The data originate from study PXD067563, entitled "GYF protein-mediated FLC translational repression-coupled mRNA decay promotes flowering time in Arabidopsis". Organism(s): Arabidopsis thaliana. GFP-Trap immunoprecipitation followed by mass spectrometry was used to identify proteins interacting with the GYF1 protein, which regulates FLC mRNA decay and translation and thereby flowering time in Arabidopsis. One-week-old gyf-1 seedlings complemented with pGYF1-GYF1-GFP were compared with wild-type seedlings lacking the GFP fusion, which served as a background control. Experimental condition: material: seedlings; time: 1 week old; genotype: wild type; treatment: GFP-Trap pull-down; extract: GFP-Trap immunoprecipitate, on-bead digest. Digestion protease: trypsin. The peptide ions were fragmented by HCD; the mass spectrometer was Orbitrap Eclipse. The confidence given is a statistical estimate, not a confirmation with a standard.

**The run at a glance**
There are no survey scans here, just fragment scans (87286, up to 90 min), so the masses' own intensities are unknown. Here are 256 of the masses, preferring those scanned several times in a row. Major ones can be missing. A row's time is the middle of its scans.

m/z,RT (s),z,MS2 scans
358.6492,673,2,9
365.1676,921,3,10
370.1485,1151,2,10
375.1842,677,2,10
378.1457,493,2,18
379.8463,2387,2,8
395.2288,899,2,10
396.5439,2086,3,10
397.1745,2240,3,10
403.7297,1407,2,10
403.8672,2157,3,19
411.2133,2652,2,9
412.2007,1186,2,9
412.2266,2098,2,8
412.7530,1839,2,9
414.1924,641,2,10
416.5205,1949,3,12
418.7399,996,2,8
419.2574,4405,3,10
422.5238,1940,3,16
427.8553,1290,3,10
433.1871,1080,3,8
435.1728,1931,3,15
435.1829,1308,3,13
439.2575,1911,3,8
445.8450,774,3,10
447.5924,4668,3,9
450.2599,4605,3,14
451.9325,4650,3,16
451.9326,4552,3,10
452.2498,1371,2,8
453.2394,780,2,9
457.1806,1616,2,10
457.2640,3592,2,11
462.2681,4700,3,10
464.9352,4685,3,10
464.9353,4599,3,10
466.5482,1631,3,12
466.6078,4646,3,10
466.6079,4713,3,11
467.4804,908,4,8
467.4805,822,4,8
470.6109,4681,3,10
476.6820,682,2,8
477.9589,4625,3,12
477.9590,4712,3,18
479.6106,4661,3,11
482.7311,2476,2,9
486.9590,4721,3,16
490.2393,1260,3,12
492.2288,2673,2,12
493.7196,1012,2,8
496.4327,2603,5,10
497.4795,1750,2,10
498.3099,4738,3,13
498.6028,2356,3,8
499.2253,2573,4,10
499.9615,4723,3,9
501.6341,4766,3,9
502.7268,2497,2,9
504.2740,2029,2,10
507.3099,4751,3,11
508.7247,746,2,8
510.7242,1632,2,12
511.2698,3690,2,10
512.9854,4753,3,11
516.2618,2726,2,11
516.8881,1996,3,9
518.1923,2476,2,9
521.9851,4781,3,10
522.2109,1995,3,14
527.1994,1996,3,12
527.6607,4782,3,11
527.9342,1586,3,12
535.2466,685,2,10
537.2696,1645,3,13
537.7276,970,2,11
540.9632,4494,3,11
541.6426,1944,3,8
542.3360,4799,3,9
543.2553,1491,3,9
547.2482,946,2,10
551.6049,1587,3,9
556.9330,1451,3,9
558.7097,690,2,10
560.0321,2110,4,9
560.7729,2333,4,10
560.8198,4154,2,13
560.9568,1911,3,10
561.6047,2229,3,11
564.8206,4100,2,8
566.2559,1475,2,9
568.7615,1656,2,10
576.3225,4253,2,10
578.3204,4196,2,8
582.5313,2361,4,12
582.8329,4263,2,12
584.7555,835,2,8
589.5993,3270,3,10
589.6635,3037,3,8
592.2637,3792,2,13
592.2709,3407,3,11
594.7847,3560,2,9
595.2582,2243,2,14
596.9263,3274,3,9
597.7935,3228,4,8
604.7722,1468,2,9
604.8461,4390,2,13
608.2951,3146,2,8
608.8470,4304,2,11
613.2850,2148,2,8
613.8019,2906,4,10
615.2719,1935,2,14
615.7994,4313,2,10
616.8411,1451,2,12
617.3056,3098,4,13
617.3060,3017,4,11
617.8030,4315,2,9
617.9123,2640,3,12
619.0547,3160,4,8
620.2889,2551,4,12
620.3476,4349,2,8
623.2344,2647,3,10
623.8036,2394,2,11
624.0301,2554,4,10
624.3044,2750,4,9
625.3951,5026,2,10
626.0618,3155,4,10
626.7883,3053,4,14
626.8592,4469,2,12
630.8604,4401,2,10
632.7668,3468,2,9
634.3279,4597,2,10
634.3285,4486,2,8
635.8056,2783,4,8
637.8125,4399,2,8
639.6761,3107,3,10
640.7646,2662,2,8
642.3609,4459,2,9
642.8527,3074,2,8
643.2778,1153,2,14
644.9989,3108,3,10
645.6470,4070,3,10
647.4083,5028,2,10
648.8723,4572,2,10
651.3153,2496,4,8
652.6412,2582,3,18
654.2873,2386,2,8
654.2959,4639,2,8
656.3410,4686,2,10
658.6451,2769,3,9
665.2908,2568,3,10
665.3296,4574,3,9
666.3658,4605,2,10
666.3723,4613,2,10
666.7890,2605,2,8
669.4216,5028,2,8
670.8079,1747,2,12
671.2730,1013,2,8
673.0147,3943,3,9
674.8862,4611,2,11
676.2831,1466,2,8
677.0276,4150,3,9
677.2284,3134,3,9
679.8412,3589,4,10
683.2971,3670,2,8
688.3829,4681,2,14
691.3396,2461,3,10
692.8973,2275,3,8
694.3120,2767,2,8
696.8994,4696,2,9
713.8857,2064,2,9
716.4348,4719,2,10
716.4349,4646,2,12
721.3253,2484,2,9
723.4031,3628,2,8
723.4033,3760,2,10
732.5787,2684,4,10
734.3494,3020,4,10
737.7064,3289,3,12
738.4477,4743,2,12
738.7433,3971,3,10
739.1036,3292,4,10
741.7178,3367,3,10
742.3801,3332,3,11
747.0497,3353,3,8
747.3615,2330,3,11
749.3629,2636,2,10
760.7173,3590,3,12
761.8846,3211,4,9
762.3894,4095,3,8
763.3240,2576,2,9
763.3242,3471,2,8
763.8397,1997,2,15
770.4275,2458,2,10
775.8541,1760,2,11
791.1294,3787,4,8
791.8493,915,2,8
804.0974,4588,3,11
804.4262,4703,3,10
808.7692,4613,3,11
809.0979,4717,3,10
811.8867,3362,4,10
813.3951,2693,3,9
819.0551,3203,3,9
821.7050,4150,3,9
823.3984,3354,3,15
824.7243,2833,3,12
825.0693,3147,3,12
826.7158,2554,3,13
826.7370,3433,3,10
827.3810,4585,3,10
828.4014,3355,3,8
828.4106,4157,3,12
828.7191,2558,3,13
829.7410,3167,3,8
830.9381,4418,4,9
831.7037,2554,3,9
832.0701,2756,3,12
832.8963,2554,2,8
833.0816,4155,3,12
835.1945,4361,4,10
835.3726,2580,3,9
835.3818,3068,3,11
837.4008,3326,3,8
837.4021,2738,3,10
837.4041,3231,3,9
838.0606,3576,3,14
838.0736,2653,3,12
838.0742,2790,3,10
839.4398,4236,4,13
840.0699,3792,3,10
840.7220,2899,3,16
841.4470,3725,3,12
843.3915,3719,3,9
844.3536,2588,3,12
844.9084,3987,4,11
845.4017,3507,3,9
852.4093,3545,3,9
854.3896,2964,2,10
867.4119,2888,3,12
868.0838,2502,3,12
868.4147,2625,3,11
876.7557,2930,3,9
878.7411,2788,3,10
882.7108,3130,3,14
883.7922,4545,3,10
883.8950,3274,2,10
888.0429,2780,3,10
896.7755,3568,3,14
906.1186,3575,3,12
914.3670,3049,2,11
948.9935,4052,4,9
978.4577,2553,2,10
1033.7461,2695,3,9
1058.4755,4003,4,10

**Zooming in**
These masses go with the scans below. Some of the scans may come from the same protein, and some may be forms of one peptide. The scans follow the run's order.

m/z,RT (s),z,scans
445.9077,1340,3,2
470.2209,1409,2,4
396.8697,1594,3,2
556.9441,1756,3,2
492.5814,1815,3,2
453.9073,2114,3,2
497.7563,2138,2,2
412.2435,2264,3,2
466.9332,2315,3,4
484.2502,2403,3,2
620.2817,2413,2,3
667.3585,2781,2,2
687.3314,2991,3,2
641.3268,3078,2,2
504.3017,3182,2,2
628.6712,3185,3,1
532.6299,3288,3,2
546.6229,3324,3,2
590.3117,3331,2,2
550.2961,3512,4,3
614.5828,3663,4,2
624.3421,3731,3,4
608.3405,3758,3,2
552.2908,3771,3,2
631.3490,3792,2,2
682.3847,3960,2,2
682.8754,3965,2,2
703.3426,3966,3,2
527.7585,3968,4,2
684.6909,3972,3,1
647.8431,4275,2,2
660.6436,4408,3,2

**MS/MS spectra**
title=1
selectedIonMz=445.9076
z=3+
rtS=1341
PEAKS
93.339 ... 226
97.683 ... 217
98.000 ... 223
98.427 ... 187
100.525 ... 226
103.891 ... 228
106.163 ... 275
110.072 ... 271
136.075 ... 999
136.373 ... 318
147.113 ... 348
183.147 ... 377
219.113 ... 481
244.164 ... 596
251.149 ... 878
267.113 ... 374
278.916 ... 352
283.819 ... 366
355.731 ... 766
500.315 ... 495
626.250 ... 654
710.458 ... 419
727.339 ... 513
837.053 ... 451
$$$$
Marked peaks: y1 147.113, y2 244.164, y4 500.315, y6 710.458, y6++ 355.731, b2 251.149, b5 626.250, imm H 110.072
Proposed peptides:
1) LHEMDPLQKPK (near certain)
From: Phenylalanine ammonia-lyase 1 (PAL1, P35510) (or a close relative)

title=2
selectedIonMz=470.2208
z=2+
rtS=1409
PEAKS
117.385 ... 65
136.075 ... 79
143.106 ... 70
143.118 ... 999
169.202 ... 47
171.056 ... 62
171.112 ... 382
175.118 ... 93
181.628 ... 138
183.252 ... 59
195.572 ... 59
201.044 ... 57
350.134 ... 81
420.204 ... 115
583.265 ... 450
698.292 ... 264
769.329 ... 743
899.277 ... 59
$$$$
Marked peaks: y1 175.118, y3 420.204, y4 583.265, y5 698.292, y6 769.329, b2 171.112, a2 143.118, int ADY 350.134, imm Y 136.075
Proposed peptides:
1) AVADYMNR (near certain)
From: S-alkyl-thiohydroximate lyase SUR1 (SUR1, Q9SIV0)

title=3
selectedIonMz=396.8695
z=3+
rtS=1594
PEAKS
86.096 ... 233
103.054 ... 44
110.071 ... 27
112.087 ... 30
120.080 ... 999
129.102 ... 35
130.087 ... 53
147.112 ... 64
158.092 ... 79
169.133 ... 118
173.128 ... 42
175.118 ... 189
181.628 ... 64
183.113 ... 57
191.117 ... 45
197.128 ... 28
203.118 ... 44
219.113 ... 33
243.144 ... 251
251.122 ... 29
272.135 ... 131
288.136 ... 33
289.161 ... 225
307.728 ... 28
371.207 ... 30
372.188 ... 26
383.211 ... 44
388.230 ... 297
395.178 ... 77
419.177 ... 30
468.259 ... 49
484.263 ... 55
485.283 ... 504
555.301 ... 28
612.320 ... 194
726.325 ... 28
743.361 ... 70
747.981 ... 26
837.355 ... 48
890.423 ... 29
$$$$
Marked peaks: y1 175.118, y3 383.211, y4 484.263, y5 555.301, y6 612.320, y7 743.361, y7++ 372.188, y8 890.423, y1-NH3 158.092, y7-NH3 726.325, int AF-CO 191.117, int AF 219.113, imm L/I 86.096, imm H 110.071, imm R-NH3 112.087, imm F 120.080
Proposed peptides:
1) LNAFMGATHAR (near certain)
From: Glutamine-dependent NAD(+) synthetase (At1g55090, Q9C723)

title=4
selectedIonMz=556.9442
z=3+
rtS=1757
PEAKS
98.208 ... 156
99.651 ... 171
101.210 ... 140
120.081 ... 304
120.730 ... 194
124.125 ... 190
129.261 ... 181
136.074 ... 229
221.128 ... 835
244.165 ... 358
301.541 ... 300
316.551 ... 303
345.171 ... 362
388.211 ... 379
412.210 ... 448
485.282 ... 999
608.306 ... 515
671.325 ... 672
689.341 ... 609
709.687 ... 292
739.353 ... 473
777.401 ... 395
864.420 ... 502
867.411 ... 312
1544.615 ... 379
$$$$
Marked peaks: y2 244.165, y6 608.306, y7 739.353, y8 867.411, b3 388.211, b6 689.341, b6++ 345.171, b6-H2O 671.325, imm Y 136.074
Proposed peptides:
1) HHLAETIQMGYGSPK (very likely)
From: Uncharacterized protein T5M16.14 (T5M16.14, Q9CAQ1)

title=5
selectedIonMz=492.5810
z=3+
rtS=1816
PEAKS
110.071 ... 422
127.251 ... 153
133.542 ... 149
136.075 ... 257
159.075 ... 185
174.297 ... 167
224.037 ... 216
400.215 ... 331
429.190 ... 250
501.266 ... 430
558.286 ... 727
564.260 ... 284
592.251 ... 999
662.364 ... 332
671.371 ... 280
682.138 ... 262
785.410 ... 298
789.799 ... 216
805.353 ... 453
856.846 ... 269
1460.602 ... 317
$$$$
Marked peaks: y4 501.266, y5 558.286, y6 671.371, y7 785.410, b4 429.190, b5 592.251, b7 805.353, imm H 110.071, imm Y 136.075
Proposed peptides:
1) HYAGYVNLGPEQK (near certain)
From: Serine carboxypeptidase-like 35 (SCPL35, Q9LEY1)

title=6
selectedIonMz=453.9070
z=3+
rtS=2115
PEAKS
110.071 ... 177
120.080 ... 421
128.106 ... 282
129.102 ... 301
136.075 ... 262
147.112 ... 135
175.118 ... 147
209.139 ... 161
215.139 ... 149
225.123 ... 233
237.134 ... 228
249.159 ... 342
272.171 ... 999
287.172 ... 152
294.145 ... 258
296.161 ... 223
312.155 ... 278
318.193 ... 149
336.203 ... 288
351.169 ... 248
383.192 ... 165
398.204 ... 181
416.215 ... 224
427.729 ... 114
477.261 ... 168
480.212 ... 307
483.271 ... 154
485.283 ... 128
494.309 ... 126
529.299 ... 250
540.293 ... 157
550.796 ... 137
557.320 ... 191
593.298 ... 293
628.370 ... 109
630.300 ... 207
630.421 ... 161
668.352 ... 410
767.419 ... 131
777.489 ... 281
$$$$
Marked peaks: y1 147.112, y2 294.145, y3 351.169, y4 480.212, y5 593.298, b2 237.134, b3 336.203, b4 483.271, b5 540.293, b6 668.352, b7 767.419, y1-H2O 129.102, y3-CH4SO 287.172, y4-CH4SO 416.215, y5-CH4SO 529.299, y6-CH4SO 628.370, b3-H2O 318.193, a2 209.139, imm H 110.071, imm F 120.080
Proposed peptides:
1) HVVFGQVIEGM(ox)K (near certain)
From: Peptidyl-prolyl cis-trans isomerase CYP20-3, chloroplastic (CYP20-3, P34791)

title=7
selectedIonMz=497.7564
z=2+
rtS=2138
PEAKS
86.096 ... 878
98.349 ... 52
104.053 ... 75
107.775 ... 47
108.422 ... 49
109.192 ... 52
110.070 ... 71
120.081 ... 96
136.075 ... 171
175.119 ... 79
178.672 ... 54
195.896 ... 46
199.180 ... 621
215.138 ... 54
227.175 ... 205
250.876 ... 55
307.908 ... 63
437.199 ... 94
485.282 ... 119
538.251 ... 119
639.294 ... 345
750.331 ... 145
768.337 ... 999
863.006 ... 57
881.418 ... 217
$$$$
Marked peaks: y1 175.119, y3 437.199, y4 538.251, y5 639.294, y6 768.337, y7 881.418, b2 227.175, y6-H2O 750.331, a2 199.180, imm L/I 86.096, imm M 104.053
Proposed peptides:
1) LLETTMMR (near certain)
From: 4-hydroxy-3-methylbut-2-enyl diphosphate reductase, chloroplastic (ISPH, Q94B35)

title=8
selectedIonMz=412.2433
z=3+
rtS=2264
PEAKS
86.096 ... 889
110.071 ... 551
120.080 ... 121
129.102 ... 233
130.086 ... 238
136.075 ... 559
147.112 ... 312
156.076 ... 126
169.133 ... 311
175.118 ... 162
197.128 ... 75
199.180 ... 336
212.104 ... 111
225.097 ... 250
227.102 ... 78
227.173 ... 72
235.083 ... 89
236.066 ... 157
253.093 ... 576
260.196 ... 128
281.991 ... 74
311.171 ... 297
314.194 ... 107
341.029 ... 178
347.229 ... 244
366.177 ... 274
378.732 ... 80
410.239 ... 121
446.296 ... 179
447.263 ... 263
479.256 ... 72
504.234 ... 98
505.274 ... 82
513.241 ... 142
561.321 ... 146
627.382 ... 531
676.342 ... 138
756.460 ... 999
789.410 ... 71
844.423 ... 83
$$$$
Marked peaks: y1 147.112, y2 260.196, y3 347.229, y4 446.296, y7 756.460, y7++ 378.732, y8++ 447.263, y10++ 561.321, b2 227.173, b4 479.256, b7 789.410, y1-H2O 129.102, y1-NH3 130.086, a2 199.180, int PN 212.104, int DH-CO 225.097, int DH 253.093, int PNV 311.171, int LDH 366.177, int PNVV 410.239, imm L/I 86.096, imm H 110.071
Proposed peptides:
1) LLDHPNVVSLK (near certain)
From: Shaggy-related protein kinase alpha (ASK1, P43288) (or a close relative)

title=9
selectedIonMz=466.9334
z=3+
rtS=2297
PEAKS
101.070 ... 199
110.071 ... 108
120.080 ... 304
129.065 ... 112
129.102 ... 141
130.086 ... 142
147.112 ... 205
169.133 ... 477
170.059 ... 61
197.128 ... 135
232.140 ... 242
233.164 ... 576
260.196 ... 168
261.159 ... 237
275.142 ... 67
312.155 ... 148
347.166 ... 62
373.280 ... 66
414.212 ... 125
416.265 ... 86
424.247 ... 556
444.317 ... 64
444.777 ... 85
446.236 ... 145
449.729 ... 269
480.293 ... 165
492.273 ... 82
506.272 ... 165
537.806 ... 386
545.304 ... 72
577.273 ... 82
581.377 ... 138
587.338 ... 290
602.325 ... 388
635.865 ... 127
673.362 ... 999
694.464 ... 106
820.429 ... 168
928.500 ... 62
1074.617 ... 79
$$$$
Marked peaks: y1 147.112, y2 260.196, y3 373.280, y4 444.317, y5 581.377, y6 694.464, y7++ 416.265, y8++ 444.777, y9++ 480.293, y10 1074.617, y10++ 537.806, y11++ 587.338, y12++ 635.865, y12+++ 424.247, b2 129.065, y1-H2O 129.102, y1-NH3 130.086, a2 101.070, int PVD 312.155, int PVDAGH 577.273, imm H 110.071
Proposed peptides:
1) GAPVDAGHLHALLK (near certain)
From: Phenylalanine--tRNA ligase alpha subunit, cytoplasmic (At4g39280, Q9T034)

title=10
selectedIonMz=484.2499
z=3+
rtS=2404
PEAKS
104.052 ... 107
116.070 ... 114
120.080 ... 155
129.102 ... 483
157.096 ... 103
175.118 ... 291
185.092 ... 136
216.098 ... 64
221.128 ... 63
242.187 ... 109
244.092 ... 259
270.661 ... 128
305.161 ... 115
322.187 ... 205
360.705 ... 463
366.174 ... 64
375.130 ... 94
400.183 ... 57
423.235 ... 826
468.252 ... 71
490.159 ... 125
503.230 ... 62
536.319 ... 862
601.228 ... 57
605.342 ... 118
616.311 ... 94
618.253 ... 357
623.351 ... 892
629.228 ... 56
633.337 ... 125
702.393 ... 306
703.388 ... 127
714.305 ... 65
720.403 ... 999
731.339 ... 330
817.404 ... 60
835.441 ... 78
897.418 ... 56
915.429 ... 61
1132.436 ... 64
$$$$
Marked peaks: y1 175.118, y2 322.187, y3 423.235, y4 536.319, y5 623.351, y6 720.403, y6++ 360.705, b2 242.187, b5 616.311, b6 731.339, b6++ 366.174, b8 915.429, y2-NH3 305.161, y5-H2O 605.342, y6-H2O 702.393, b6-NH3 714.305, b8-H2O 897.418, int PS-CO 157.096, int PS 185.092, int NE-CO 216.098, int NE 244.092, int NEMD 490.159, int KNEM 503.230, imm M 104.052, imm F 120.080
Proposed peptides:
1) IKNEMDPSLTFR (very likely)
From: Succinate dehydrogenase [ubiquinone] iron-sulfur subunit 1, mitochondrial (SDH2-1, Q8LBZ7) (or a close relative)

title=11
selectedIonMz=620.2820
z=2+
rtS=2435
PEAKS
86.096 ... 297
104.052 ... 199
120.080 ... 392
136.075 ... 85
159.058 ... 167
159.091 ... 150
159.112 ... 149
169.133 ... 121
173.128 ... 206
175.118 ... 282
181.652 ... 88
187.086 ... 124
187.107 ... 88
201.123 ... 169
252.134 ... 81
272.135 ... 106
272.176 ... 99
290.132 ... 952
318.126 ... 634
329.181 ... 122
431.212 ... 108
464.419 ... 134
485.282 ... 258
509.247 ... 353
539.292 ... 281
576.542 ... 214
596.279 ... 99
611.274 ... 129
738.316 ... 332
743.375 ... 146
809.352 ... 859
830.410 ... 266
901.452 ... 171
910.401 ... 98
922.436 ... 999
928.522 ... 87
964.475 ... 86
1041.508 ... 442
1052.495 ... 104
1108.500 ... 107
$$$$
Marked peaks: y1 175.118, y4 509.247, y6 738.316, y7 809.352, y8 922.436, b2 318.126, b3 431.212, a2 290.132, p-H2O++ 611.274, imm L/I 86.096, imm M 104.052, imm Y 136.075, imm W 159.091
Proposed peptides:
1) MWLANDGNYR (near certain)
From: Glutamine-dependent NAD(+) synthetase (At1g55090, Q9C723)

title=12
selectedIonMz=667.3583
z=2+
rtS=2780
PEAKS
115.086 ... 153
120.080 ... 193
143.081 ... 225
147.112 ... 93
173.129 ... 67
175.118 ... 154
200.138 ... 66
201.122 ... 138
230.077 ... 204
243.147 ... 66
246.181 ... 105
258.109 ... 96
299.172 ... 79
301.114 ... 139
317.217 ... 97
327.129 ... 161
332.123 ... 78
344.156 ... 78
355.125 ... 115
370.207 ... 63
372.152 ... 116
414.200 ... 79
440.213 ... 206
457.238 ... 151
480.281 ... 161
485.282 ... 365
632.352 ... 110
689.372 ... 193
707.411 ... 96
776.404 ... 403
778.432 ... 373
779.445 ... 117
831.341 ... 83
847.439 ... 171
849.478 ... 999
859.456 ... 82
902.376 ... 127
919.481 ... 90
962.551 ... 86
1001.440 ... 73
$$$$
Marked peaks: y1 147.112, y2 246.181, y3 317.217, y4 480.281, y6 707.411, y7 778.432, y8 849.478, y9 962.551, b2 143.081, b3 258.109, b4 372.152, b4-NH3 355.125, a2 115.086, a4 344.156, int DN 230.077, int NIA 299.172, int ADN 301.114, int NIAA 370.207, int ADNI 414.200
Proposed peptides:
1) AADNIAANLYAVK (near certain)
From: Photosystem II stability/assembly factor HCF136, chloroplastic (HCF136, O82660)

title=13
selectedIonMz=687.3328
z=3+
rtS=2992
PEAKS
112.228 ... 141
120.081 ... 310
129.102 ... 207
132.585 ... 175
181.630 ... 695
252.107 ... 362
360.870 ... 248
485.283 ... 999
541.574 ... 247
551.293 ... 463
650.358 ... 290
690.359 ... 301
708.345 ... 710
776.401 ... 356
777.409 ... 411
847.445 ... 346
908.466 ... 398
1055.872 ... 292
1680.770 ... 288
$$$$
Marked peaks: y6 708.345, y8 908.466, b2 252.107, b5 551.293, b6 650.358, y1-H2O 129.102, imm F 120.081
Proposed peptides:
1) NHTVVVSDDGQSLGFGWNK (very likely)
From: Regulator of chromosome condensation (RCC1) family protein (At1g19880, F4HQZ1)

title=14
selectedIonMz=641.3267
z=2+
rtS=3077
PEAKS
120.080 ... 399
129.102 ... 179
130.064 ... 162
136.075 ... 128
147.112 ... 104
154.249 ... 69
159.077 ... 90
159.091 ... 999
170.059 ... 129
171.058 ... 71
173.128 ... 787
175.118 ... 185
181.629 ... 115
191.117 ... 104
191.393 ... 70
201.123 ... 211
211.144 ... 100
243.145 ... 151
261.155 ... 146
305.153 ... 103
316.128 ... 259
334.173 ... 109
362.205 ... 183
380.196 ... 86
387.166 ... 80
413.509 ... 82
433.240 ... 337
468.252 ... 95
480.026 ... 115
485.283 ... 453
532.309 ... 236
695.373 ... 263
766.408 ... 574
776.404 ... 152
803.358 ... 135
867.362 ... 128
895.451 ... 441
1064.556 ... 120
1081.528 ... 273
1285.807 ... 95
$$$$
Marked peaks: y1 147.112, y2 261.155, y3 362.205, y4 433.240, y5 532.309, y6 695.373, y7 766.408, y8 895.451, y9 1081.528, b2 201.123, y1-H2O 129.102, y2-H2O 243.145, a2 173.128, int WE 316.128, int AYV 334.173, int WEA 387.166, imm Y 136.075, imm W 159.091
Proposed peptides:
1) SLWEAYVATNK (near certain)
From: Probable alpha,alpha-trehalose-phosphate synthase [UDP-forming] 7 (TPS7, Q9LMI0)

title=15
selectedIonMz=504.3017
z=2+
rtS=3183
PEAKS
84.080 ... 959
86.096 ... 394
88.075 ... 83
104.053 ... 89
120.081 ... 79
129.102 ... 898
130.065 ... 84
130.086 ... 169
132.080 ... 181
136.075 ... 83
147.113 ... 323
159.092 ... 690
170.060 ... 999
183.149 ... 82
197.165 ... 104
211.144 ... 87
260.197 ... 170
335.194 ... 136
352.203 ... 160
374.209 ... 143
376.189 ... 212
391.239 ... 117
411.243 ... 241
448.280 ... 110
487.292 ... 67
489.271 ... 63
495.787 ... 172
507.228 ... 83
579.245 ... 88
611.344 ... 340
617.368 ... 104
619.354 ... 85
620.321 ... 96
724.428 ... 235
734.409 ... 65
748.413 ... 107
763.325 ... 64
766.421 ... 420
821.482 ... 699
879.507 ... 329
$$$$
Marked peaks: y1 147.113, y2 260.197, y3 391.239, y5 619.354, y6 766.421, y7 879.507, b5 617.368, b6 748.413, y1-H2O 129.102, y1-NH3 130.086, y3-NH3 374.209, y4-NH3 487.292, p-NH3++ 495.787, int LFD 376.189, int LFDI 489.271, int FDIM 507.228, imm K-NH3 84.080, imm L/I 86.096, imm M 104.053, imm F 120.081
Proposed peptides:
1) KLFDIMLK (near certain)
From: Uridine 5'-monophosphate synthase (PYRE-F, Q42586)
Probable co-eluting peptide: WPLYLSTK, 2+, precursor 504.28. Ions: y3 335.194, y4 448.280, y5 611.344, y6 724.428, y7 821.482

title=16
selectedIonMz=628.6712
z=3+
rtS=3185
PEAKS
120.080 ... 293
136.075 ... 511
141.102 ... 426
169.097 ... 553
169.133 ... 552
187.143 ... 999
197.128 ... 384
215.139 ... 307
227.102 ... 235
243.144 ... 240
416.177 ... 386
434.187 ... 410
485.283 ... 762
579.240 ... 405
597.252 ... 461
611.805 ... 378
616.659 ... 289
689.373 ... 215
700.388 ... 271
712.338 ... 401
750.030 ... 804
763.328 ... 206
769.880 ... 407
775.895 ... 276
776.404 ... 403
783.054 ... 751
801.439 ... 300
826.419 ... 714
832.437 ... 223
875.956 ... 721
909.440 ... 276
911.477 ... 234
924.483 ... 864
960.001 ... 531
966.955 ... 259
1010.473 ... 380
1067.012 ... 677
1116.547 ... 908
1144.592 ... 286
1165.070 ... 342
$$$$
Marked peaks: y6 700.388, y7 801.439, y10 1144.592, b2 215.139, y8-H2O 911.477, y15-H2O++ 826.419, b2-H2O 197.128, a2 187.143, imm F 120.080
Proposed peptides:
1) TLSPEIVNTQTGAFLHR (very likely)
From: Protein CDI (CDI, Q9XIP8)

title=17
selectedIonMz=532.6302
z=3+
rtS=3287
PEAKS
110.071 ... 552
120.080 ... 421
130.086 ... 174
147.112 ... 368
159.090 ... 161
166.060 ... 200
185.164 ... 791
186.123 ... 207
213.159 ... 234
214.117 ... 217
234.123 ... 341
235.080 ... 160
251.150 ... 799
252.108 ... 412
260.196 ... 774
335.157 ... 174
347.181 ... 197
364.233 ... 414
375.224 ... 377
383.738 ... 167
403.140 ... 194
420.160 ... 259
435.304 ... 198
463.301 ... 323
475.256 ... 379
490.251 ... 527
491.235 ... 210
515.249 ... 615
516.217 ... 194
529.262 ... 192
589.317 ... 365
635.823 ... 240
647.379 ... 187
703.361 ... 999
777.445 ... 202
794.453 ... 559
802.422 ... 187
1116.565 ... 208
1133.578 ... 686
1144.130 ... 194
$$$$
Marked peaks: y1 147.112, y2 260.196, y3 375.224, y4 490.251, y5 589.317, y6 703.361, y7 802.422, y8++ 475.256, y10 1133.578, y11++ 635.823, b2 213.159, b4 463.301, b6 647.379, b7 794.453, y1-NH3 130.086, y10-NH3 1116.565, a2 185.164, a4 435.304, int VN-CO 186.123, int VN 214.117, int LH 251.150, int LLH 364.233, imm H 110.071, imm F 120.080
Proposed peptides:
1) VLLHPSFVNVDDIK (near certain)
From: Dienelactone hydrolase domain-containing protein (At3g23600, A0A654FBX6)

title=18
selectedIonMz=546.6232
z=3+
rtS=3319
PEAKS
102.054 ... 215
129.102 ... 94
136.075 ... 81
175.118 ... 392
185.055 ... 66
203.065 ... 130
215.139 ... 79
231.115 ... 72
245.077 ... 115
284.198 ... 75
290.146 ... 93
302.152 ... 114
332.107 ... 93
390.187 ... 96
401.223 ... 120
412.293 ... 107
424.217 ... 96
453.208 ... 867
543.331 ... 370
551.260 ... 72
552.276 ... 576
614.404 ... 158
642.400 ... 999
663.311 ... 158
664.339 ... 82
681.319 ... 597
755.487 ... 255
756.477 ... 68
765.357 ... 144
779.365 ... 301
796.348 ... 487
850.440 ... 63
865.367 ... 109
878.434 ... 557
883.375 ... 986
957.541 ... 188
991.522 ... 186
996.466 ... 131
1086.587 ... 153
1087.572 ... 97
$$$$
Marked peaks: y1 175.118, y2 290.146, y3 453.208, y4 552.276, y5 681.319, y6 796.348, y7 883.375, y8 996.466, b4 412.293, b5 543.331, b6 642.400, b7 755.487, b9 957.541, b10 1086.587, y5-H2O 663.311, y7-H2O 865.367, a6 614.404, int SD-H2O 185.055, int SD 203.065, int MV 231.115, int DE 245.077, int LGI 284.198, int GIM 302.152, int SDE 332.107, int GIMV 401.223, imm E 102.054, imm Y 136.075
Proposed peptides:
1) KLGIMVISDEVYDR (near certain)
From: S-alkyl-thiohydroximate lyase SUR1 (SUR1, Q9SIV0)

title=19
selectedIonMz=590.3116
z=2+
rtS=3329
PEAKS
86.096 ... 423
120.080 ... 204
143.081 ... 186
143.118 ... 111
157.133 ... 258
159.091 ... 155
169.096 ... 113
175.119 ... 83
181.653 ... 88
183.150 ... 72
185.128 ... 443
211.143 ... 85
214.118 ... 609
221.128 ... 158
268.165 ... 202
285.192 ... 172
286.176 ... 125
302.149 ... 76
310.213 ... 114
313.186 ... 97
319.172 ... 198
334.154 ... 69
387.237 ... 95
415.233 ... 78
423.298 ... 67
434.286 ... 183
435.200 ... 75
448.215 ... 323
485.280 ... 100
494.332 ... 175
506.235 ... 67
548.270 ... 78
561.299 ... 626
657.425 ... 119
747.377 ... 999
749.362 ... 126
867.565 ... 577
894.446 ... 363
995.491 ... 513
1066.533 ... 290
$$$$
Marked peaks: y1 175.119, y3 319.172, y4 448.215, y5 561.299, y6 747.377, y7 894.446, y8 995.491, y9 1066.533, b2 185.128, b3 286.176, y3-NH3 302.149, b3-H2O 268.165, b4-H2O 415.233, a2 157.133, int FW 334.154, int TFW 435.200, imm L/I 86.096, imm F 120.080, imm W 159.091
Proposed peptides:
1) IATFWIESGR (near certain)
From: Monodehydroascorbate reductase, chloroplastic/mitochondrial (MDAR5, P92947)

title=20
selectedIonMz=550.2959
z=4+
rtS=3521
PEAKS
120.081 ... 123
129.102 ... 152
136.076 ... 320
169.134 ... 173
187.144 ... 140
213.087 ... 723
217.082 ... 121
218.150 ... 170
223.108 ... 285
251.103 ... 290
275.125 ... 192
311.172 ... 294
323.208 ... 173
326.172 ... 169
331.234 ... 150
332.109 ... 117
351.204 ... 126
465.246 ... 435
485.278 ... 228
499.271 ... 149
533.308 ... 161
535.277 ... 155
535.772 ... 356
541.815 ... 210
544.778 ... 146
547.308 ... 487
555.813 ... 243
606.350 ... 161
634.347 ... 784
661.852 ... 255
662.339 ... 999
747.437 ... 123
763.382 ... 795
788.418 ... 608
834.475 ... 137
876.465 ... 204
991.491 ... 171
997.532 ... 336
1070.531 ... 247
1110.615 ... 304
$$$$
Marked peaks: y2 218.150, y3 331.234, y5 547.308, y6 662.339, y7 763.382, y8 876.465, y9 991.491, y10++ 544.778, b2++ 129.102, b4 533.308, b5 634.347, b6 747.437, b7 834.475, b8 997.532, b8++ 499.271, b9 1110.615, b9++ 555.813, b11++ 661.852, y10-H2O 1070.531, y10-H2O++ 535.772, int PD 213.087, int TD 217.082, int SY-CO 223.108, int SY 251.103, int LPD 326.172, int DSE 332.109, imm F 120.081, imm Y 136.076
Proposed peptides:
1) KKFETLSYLPDLTDSELAK (near certain)
From: Ribulose bisphosphate carboxylase small subunit 1A, chloroplastic (RBCS-1A, P10795)

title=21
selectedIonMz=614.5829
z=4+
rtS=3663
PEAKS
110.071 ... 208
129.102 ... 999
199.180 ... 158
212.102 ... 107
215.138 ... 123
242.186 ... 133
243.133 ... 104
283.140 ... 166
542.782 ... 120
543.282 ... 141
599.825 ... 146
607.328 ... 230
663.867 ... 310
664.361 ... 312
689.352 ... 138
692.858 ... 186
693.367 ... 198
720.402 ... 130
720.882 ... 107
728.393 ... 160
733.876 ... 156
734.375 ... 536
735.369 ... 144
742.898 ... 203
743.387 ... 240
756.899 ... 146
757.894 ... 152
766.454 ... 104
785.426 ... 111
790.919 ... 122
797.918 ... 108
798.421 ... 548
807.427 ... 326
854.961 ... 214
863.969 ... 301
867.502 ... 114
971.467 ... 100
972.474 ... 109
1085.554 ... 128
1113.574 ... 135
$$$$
Marked peaks: no ion series assigned
Proposed peptides: no confident match

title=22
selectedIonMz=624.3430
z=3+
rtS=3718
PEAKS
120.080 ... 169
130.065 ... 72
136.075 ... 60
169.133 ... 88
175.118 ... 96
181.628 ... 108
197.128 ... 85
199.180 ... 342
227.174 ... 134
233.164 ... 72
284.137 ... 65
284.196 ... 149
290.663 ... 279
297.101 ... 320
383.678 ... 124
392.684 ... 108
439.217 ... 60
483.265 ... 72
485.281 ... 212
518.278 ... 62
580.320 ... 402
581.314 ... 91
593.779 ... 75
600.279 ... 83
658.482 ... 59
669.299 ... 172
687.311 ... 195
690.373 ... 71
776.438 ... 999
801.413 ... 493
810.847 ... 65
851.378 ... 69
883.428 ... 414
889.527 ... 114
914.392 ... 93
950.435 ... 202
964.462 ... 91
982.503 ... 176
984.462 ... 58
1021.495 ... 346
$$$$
Marked peaks: y1 175.118, y5 483.265, y6 580.320, y6++ 290.663, y8 776.438, y9 889.527, b5 600.279, b6 687.311, b7++ 392.684, b8 883.428, b9 982.503, b6-H2O 669.299, b7-H2O++ 383.678, int PV-CO 169.133, int PV 197.128, imm F 120.080
Proposed peptides:
1) HTVFDSPVVLPVPPGGPR (near certain)
From: AT5g01210/F7J8_190 (At5g01210, Q9LFB5)

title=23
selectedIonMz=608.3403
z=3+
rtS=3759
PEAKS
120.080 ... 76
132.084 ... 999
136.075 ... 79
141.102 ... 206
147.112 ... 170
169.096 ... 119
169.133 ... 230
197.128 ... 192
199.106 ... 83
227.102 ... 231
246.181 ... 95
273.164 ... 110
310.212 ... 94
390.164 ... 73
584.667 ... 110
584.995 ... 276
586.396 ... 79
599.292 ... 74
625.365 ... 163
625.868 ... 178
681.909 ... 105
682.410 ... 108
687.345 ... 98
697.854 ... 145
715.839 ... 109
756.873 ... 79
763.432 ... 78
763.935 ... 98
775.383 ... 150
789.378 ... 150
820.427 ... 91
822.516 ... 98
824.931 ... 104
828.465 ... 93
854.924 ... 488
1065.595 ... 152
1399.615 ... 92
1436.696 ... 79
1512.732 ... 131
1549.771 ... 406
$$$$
Marked peaks: y1 147.112, y2 246.181, y5 586.396, y7 822.516, y9 1065.595, y11++ 625.365, y12++ 681.909, y13++ 763.432, b2 169.096, a2 141.102, int PEY 390.164, imm Y 136.075, y11++ isotope 625.868, y12++ isotope 682.410, y13++ isotope 763.935
Proposed peptides:
1) APEYLALNEHVLNIVK (near certain)
From: Protein DJ-1 homolog D (DJ1D, Q9M8R4)

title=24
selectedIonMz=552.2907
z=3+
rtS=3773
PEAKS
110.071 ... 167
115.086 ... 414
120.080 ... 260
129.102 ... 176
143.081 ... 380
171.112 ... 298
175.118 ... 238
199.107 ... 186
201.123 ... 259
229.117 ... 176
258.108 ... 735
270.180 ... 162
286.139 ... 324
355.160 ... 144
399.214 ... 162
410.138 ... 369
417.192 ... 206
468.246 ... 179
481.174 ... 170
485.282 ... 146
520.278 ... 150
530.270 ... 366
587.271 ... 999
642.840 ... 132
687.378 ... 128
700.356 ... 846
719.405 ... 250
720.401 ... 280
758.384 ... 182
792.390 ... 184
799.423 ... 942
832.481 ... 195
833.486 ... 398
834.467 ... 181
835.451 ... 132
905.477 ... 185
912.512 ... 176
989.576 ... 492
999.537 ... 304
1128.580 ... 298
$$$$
Marked peaks: y1 175.118, y3 399.214, y5 587.271, y6 700.356, y7 799.423, y8 912.512, y9 999.537, y10 1128.580, y12++ 642.840, b2 143.081, b3 258.108, a2 115.086, int LG 171.112, int SI 201.123, int DL 229.117, int LGV 270.180, int DLG 286.139, imm H 110.071
Proposed peptides:
1) AADLGVESIVIGMSHR (near certain)
From: 2-oxoglutarate dehydrogenase, mitochondrial (At3g55410, F4IWV2)

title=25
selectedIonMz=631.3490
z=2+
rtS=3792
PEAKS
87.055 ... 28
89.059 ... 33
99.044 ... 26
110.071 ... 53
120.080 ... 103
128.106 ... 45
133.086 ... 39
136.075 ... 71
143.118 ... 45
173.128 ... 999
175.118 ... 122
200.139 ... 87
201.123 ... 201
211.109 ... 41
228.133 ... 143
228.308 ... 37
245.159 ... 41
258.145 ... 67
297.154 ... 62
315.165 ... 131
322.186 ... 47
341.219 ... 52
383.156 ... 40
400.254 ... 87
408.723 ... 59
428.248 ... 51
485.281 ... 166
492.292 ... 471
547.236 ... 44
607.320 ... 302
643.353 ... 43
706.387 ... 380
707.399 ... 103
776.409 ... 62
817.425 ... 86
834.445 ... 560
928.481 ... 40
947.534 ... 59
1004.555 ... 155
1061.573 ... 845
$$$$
Marked peaks: y1 175.118, y2 322.186, y4 492.292, y5 607.320, y6 706.387, y7 834.445, y8 947.534, y9 1004.555, y10 1061.573, b2 201.123, b3 258.145, b4 315.165, b5 428.248, y7-NH3 817.425, y7-H2O++ 408.723, b4-H2O 297.154, a2 173.128, a5 400.254, int QV-CO 200.139, int QV 228.133, int IQV 341.219, imm F 120.080
Proposed peptides:
1) SIGGIQVDGLFR (near certain)
From: Monodehydroascorbate reductase, chloroplastic/mitochondrial (MDAR5, P92947)

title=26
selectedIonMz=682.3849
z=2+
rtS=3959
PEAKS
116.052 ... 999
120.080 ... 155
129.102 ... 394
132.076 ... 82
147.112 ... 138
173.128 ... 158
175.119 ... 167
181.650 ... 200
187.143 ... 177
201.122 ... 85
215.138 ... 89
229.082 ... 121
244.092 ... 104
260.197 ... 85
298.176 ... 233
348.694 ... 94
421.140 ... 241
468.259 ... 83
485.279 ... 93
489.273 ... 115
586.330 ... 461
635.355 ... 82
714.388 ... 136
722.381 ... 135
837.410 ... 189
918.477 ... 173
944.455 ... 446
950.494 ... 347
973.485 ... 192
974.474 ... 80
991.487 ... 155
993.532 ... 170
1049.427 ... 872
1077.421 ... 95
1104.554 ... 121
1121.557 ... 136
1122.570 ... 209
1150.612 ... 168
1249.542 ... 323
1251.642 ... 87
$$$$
Marked peaks: y1 147.112, y2 260.197, y9 993.532, y10 1122.570, b5 485.279, b9 991.487, b10 1104.554, y1-H2O 129.102, b9-H2O 973.485, b9-NH3 974.474, imm F 120.080
Proposed peptides:
1) KLEGGPFFDLLK (near certain)
From: Sucrose synthase 1 (SUS1, P49040)
Probable co-eluting peptide: ITTVLDSFLNNK, 2+, precursor 682.87. Ions: b2 215.138, y6 722.381, y7 837.410, y8 950.494, y10 1150.612

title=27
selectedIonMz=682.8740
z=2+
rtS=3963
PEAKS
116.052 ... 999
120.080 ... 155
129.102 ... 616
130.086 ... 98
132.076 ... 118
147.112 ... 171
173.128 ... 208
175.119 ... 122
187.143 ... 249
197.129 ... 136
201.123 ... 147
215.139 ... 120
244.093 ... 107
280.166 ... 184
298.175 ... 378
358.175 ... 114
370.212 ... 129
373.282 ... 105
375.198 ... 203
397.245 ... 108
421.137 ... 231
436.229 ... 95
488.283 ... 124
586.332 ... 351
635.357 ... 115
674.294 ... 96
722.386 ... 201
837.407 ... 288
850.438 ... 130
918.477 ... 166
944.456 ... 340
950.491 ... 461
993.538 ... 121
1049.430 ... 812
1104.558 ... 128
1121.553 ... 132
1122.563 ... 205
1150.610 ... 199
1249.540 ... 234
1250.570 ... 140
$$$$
Marked peaks: y1 147.112, y3 375.198, y4 488.283, y5 635.357, y6 722.386, y7 837.407, y8 950.491, y10 1150.610, b2 215.139, y1-H2O 129.102, y1-NH3 130.086, y3-NH3 358.175, b2-H2O 197.129, b3-H2O 298.175, b4-H2O 397.245, a2 187.143, imm F 120.080
Proposed peptides:
1) ITTVLDSFLNNK (near certain)
From: AT5g01210/F7J8_190 (At5g01210, Q9LFB5)

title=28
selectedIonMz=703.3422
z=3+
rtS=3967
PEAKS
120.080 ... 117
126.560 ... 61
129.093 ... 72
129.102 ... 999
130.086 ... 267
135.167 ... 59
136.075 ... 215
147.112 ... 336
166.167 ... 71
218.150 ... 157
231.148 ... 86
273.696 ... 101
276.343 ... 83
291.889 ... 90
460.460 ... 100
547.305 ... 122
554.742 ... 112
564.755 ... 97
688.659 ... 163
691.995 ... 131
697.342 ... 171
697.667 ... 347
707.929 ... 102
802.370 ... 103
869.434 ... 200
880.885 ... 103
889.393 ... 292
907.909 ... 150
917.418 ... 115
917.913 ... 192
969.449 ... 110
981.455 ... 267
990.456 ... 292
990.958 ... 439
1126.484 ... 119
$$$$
Marked peaks: y1 147.112, y2 218.150, y5 547.305, y10 1126.484, y17++ 990.456, b7 869.434, b15++ 889.393, b17++ 981.455, y1-H2O 129.102, y1-NH3 130.086, y10-H2O++ 554.742, y16-H2O++ 907.909, b15-NH3++ 880.885, p-H2O+++ 697.342, p-NH3+++ 697.667, imm F 120.080, imm Y 136.075, y17++ isotope 990.958
Proposed peptides:
1) KFETLSYLPDLTDSELAK and a calcium ion in place of two protons (+37.947 Da), position not fixed by the fragments (toss-up)
From: Ribulose bisphosphate carboxylase small subunit 1A, chloroplastic (RBCS-1A, P10795), if the peptide is right

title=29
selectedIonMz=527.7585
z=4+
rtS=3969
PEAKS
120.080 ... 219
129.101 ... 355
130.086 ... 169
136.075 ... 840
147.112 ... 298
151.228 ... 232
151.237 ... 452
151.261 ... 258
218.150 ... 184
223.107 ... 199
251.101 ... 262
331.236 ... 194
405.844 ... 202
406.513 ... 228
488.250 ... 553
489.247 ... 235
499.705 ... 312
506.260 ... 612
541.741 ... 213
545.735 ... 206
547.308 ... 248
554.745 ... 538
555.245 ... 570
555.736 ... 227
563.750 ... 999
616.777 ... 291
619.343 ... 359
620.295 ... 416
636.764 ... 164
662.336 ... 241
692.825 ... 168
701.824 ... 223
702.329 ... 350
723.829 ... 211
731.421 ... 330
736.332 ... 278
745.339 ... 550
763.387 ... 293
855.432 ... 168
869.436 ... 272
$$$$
Against scan 20, the neutral mass is about 90.15 Da lighter. Shared peaks include scan 20's y2, y3, y5, y6 and y7. Moved by the same mass, divided by the ion's charge: that scan's b11++ to 616.777 (b10++ here).
Marked peaks: y1 147.112, y2 218.150, y3 331.236, y5 547.308, y6 662.336, y7 763.387, y10++ 563.750, y11++ 620.295, y12++ 701.824, y13++ 745.339, b4 506.260, b5 619.343, b7 869.436, b10++ 616.777, y1-H2O 129.101, y1-NH3 130.086, y10-H2O++ 554.745, y10-NH3++ 555.245, y12-H2O++ 692.825, y13-H2O++ 736.332, b4-H2O 488.250, int SY-CO 223.107, int SY 251.101, imm F 120.080, imm Y 136.075, y12++ isotope 702.329
Proposed peptides:
1) KFETLSYLPDLTDSELAK plus a calcium ion in place of two protons (+37.947 Da), site not determined (very likely)
From: Ribulose bisphosphate carboxylase small subunit 1A, chloroplastic (RBCS-1A, P10795)

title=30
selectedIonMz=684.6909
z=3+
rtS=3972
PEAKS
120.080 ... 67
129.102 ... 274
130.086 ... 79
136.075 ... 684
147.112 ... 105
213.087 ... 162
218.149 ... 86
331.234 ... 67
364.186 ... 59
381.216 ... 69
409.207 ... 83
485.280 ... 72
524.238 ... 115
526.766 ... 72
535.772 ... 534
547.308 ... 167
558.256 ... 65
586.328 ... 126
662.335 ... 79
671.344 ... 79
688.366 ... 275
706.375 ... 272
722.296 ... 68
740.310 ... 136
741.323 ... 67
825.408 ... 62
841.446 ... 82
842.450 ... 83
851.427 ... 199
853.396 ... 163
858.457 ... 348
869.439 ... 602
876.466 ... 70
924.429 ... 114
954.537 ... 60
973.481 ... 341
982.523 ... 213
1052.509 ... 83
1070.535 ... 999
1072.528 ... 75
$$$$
Marked peaks: y1 147.112, y2 218.149, y3 331.234, y5 547.308, y6 662.335, y8 858.457, y9 973.481, y10 1070.535, y10++ 535.772, b6 706.375, b7 869.439, b8 982.523, y1-H2O 129.102, y1-NH3 130.086, y7-H2O++ 364.186, y10-H2O++ 526.766, b6-H2O 688.366, b7-H2O 851.427, a7 841.446, int PD 213.087, int PDLT(-h2o) 409.207, int PDLT(-h2o)D 524.238, imm F 120.080, imm Y 136.075, a7 isotope 842.450
Proposed peptides:
1) KFETLSYLPDLT(-h2o)DSELAK (toss-up)
2) KFETLSYLPD(-h2o)LTDSELAK (toss-up)
Same sequence; the site is what is uncertain.
From: Ribulose bisphosphate carboxylase small subunit 1A, chloroplastic (RBCS-1A, P10795)

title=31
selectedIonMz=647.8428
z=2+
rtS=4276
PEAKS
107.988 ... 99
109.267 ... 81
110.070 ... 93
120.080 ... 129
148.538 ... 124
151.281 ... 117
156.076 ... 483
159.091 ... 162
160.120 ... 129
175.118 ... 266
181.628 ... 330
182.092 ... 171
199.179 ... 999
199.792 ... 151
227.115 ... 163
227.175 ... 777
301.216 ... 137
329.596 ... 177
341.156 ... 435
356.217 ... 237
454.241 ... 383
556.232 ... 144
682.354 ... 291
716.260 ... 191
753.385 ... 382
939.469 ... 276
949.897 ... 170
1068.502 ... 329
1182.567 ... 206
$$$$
Marked peaks: y1 156.076, y2 227.115, y3 341.156, y4 454.241, y6 682.354, y7 753.385, y8 939.469, y9 1068.502, b2 227.175, b3 356.217, a2 199.179, imm H 110.070, imm W 159.091
Proposed peptides:
1) ILEWADIINAH (near certain)
From: Uridine 5'-monophosphate synthase (PYRE-F, Q42586)

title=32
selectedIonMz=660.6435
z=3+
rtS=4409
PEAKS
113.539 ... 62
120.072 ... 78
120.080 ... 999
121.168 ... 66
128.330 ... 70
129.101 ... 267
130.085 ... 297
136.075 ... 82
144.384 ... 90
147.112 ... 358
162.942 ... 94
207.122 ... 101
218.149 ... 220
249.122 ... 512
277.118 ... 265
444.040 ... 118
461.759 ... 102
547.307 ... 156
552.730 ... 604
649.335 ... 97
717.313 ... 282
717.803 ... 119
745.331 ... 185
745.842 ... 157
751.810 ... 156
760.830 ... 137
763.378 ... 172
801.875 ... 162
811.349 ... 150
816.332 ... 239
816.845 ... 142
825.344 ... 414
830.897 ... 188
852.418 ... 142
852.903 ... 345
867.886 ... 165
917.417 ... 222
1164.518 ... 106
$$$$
Marked peaks: y1 147.112, y2 218.149, y5 547.307, y7 763.378, y13++ 745.331, y14++ 801.875, b2 277.118, y1-H2O 129.101, y1-NH3 130.085, a2 249.122, imm F 120.080, imm Y 136.075
Proposed peptides:
1) FETLSYLPDLTDSELAK + a calcium ion in place of two protons (+37.947 Da) (site open) (toss-up)
From: Ribulose bisphosphate carboxylase small subunit 1A, chloroplastic (RBCS-1A, P10795), if the peptide is right

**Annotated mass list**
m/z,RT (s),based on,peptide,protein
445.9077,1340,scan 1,LHEMDPLQKPK,PAL1 (or a close relative)
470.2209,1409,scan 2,AVADYMNR,SUR1
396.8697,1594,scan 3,LNAFMGATHAR,At1g55090
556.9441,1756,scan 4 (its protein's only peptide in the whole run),HHLAETIQMGYGSPK,T5M16.14 (rests on one peptide)
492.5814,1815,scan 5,HYAGYVNLGPEQK,SCPL35
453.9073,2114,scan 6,HVVFGQVIEGM(ox)K,CYP20-3
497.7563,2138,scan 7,LLETTMMR,ISPH
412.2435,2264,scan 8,LLDHPNVVSLK,ASK1 (or a close relative)
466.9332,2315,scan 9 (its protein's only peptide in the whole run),GAPVDAGHLHALLK,At4g39280 (rests on one peptide)
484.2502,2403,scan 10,IKNEMDPSLTFR,SDH2-1 (or a close relative)
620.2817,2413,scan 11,MWLANDGNYR,At1g55090
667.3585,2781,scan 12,AADNIAANLYAVK,HCF136
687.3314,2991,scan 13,NHTVVVSDDGQSLGFGWNK,Regulator of chromosome condensation (RCC1) family protein (F4HQZ1)
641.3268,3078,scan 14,SLWEAYVATNK,TPS7
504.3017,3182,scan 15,KLFDIMLK,PYRE-F
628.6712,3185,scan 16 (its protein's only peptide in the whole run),TLSPEIVNTQTGAFLHR,CDI (rests on one peptide)
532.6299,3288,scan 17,VLLHPSFVNVDDIK,Dienelactone hydrolase domain-containing protein (A0A654FBX6)
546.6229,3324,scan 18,KLGIMVISDEVYDR,SUR1
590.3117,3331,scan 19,IATFWIESGR,MDAR5
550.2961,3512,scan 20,KKFETLSYLPDLTDSELAK,RBCS-1A
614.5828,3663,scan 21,not assigned,-
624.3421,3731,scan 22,HTVFDSPVVLPVPPGGPR,AT5g01210/F7J8_190 (Q9LFB5)
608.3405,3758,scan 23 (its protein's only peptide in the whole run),APEYLALNEHVLNIVK,DJ1D (rests on one peptide)
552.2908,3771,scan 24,AADLGVESIVIGMSHR,"2-oxoglutarate dehydrogenase, mitochondrial (F4IWV2)"
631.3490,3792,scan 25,SIGGIQVDGLFR,MDAR5
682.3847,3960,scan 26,KLEGGPFFDLLK,SUS1
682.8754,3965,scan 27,ITTVLDSFLNNK,AT5g01210/F7J8_190 (Q9LFB5)
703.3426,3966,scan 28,"KFETLSYLPDLTDSELAK, carrying a calcium ion in place of two protons (+37.947 Da) at an undetermined site (only a guess)","RBCS-1A, if the peptide is right"
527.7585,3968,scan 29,"KFETLSYLPDLTDSELAK, carrying a calcium ion in place of two protons (+37.947 Da) at an undetermined site",RBCS-1A
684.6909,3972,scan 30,KFETLSYLPDLT(-h2o)DSELAK (site uncertain),RBCS-1A
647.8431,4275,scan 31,ILEWADIINAH,PYRE-F
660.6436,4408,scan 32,FETLSYLPDLTDSELAK + a calcium ion in place of two protons (+37.947 Da) (site open) (only a guess),"RBCS-1A, if the peptide is right"

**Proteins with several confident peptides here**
- Scans 2 and 18: 2 peptides of S-alkyl-thiohydroximate lyase SUR1 (SUR1, Q9SIV0). These scans cover residues 116-123 and 235-248 of its 462 residues.
- Scans 3 and 11: 2 peptides of Glutamine-dependent NAD(+) synthetase (At1g55090, Q9C723). These scans cover residues 114-123 and 212-222 of its 725 residues.
- Scans 15 and 31: 2 peptides of Uridine 5'-monophosphate synthase (PYRE-F, Q42586). These scans cover residues 233-240 and 324-334 of its 476 residues.
- Scans 19 and 25: 2 peptides of Monodehydroascorbate reductase, chloroplastic/mitochondrial (MDAR5, P92947). These scans cover residues 329-340 and 433-442 of its 493 residues.
- Scans 20, 29 and 30: 2 peptides of Ribulose bisphosphate carboxylase small subunit 1A, chloroplastic (RBCS-1A, P10795). These scans cover residues 65-83 of its 180 residues. Scans 28 and 32 may belong here too.
- Scans 22 and 27: 2 peptides of AT5g01210/F7J8_190 (At5g01210, Q9LFB5). These scans cover residues 196-213 and 266-277 of its 475 residues.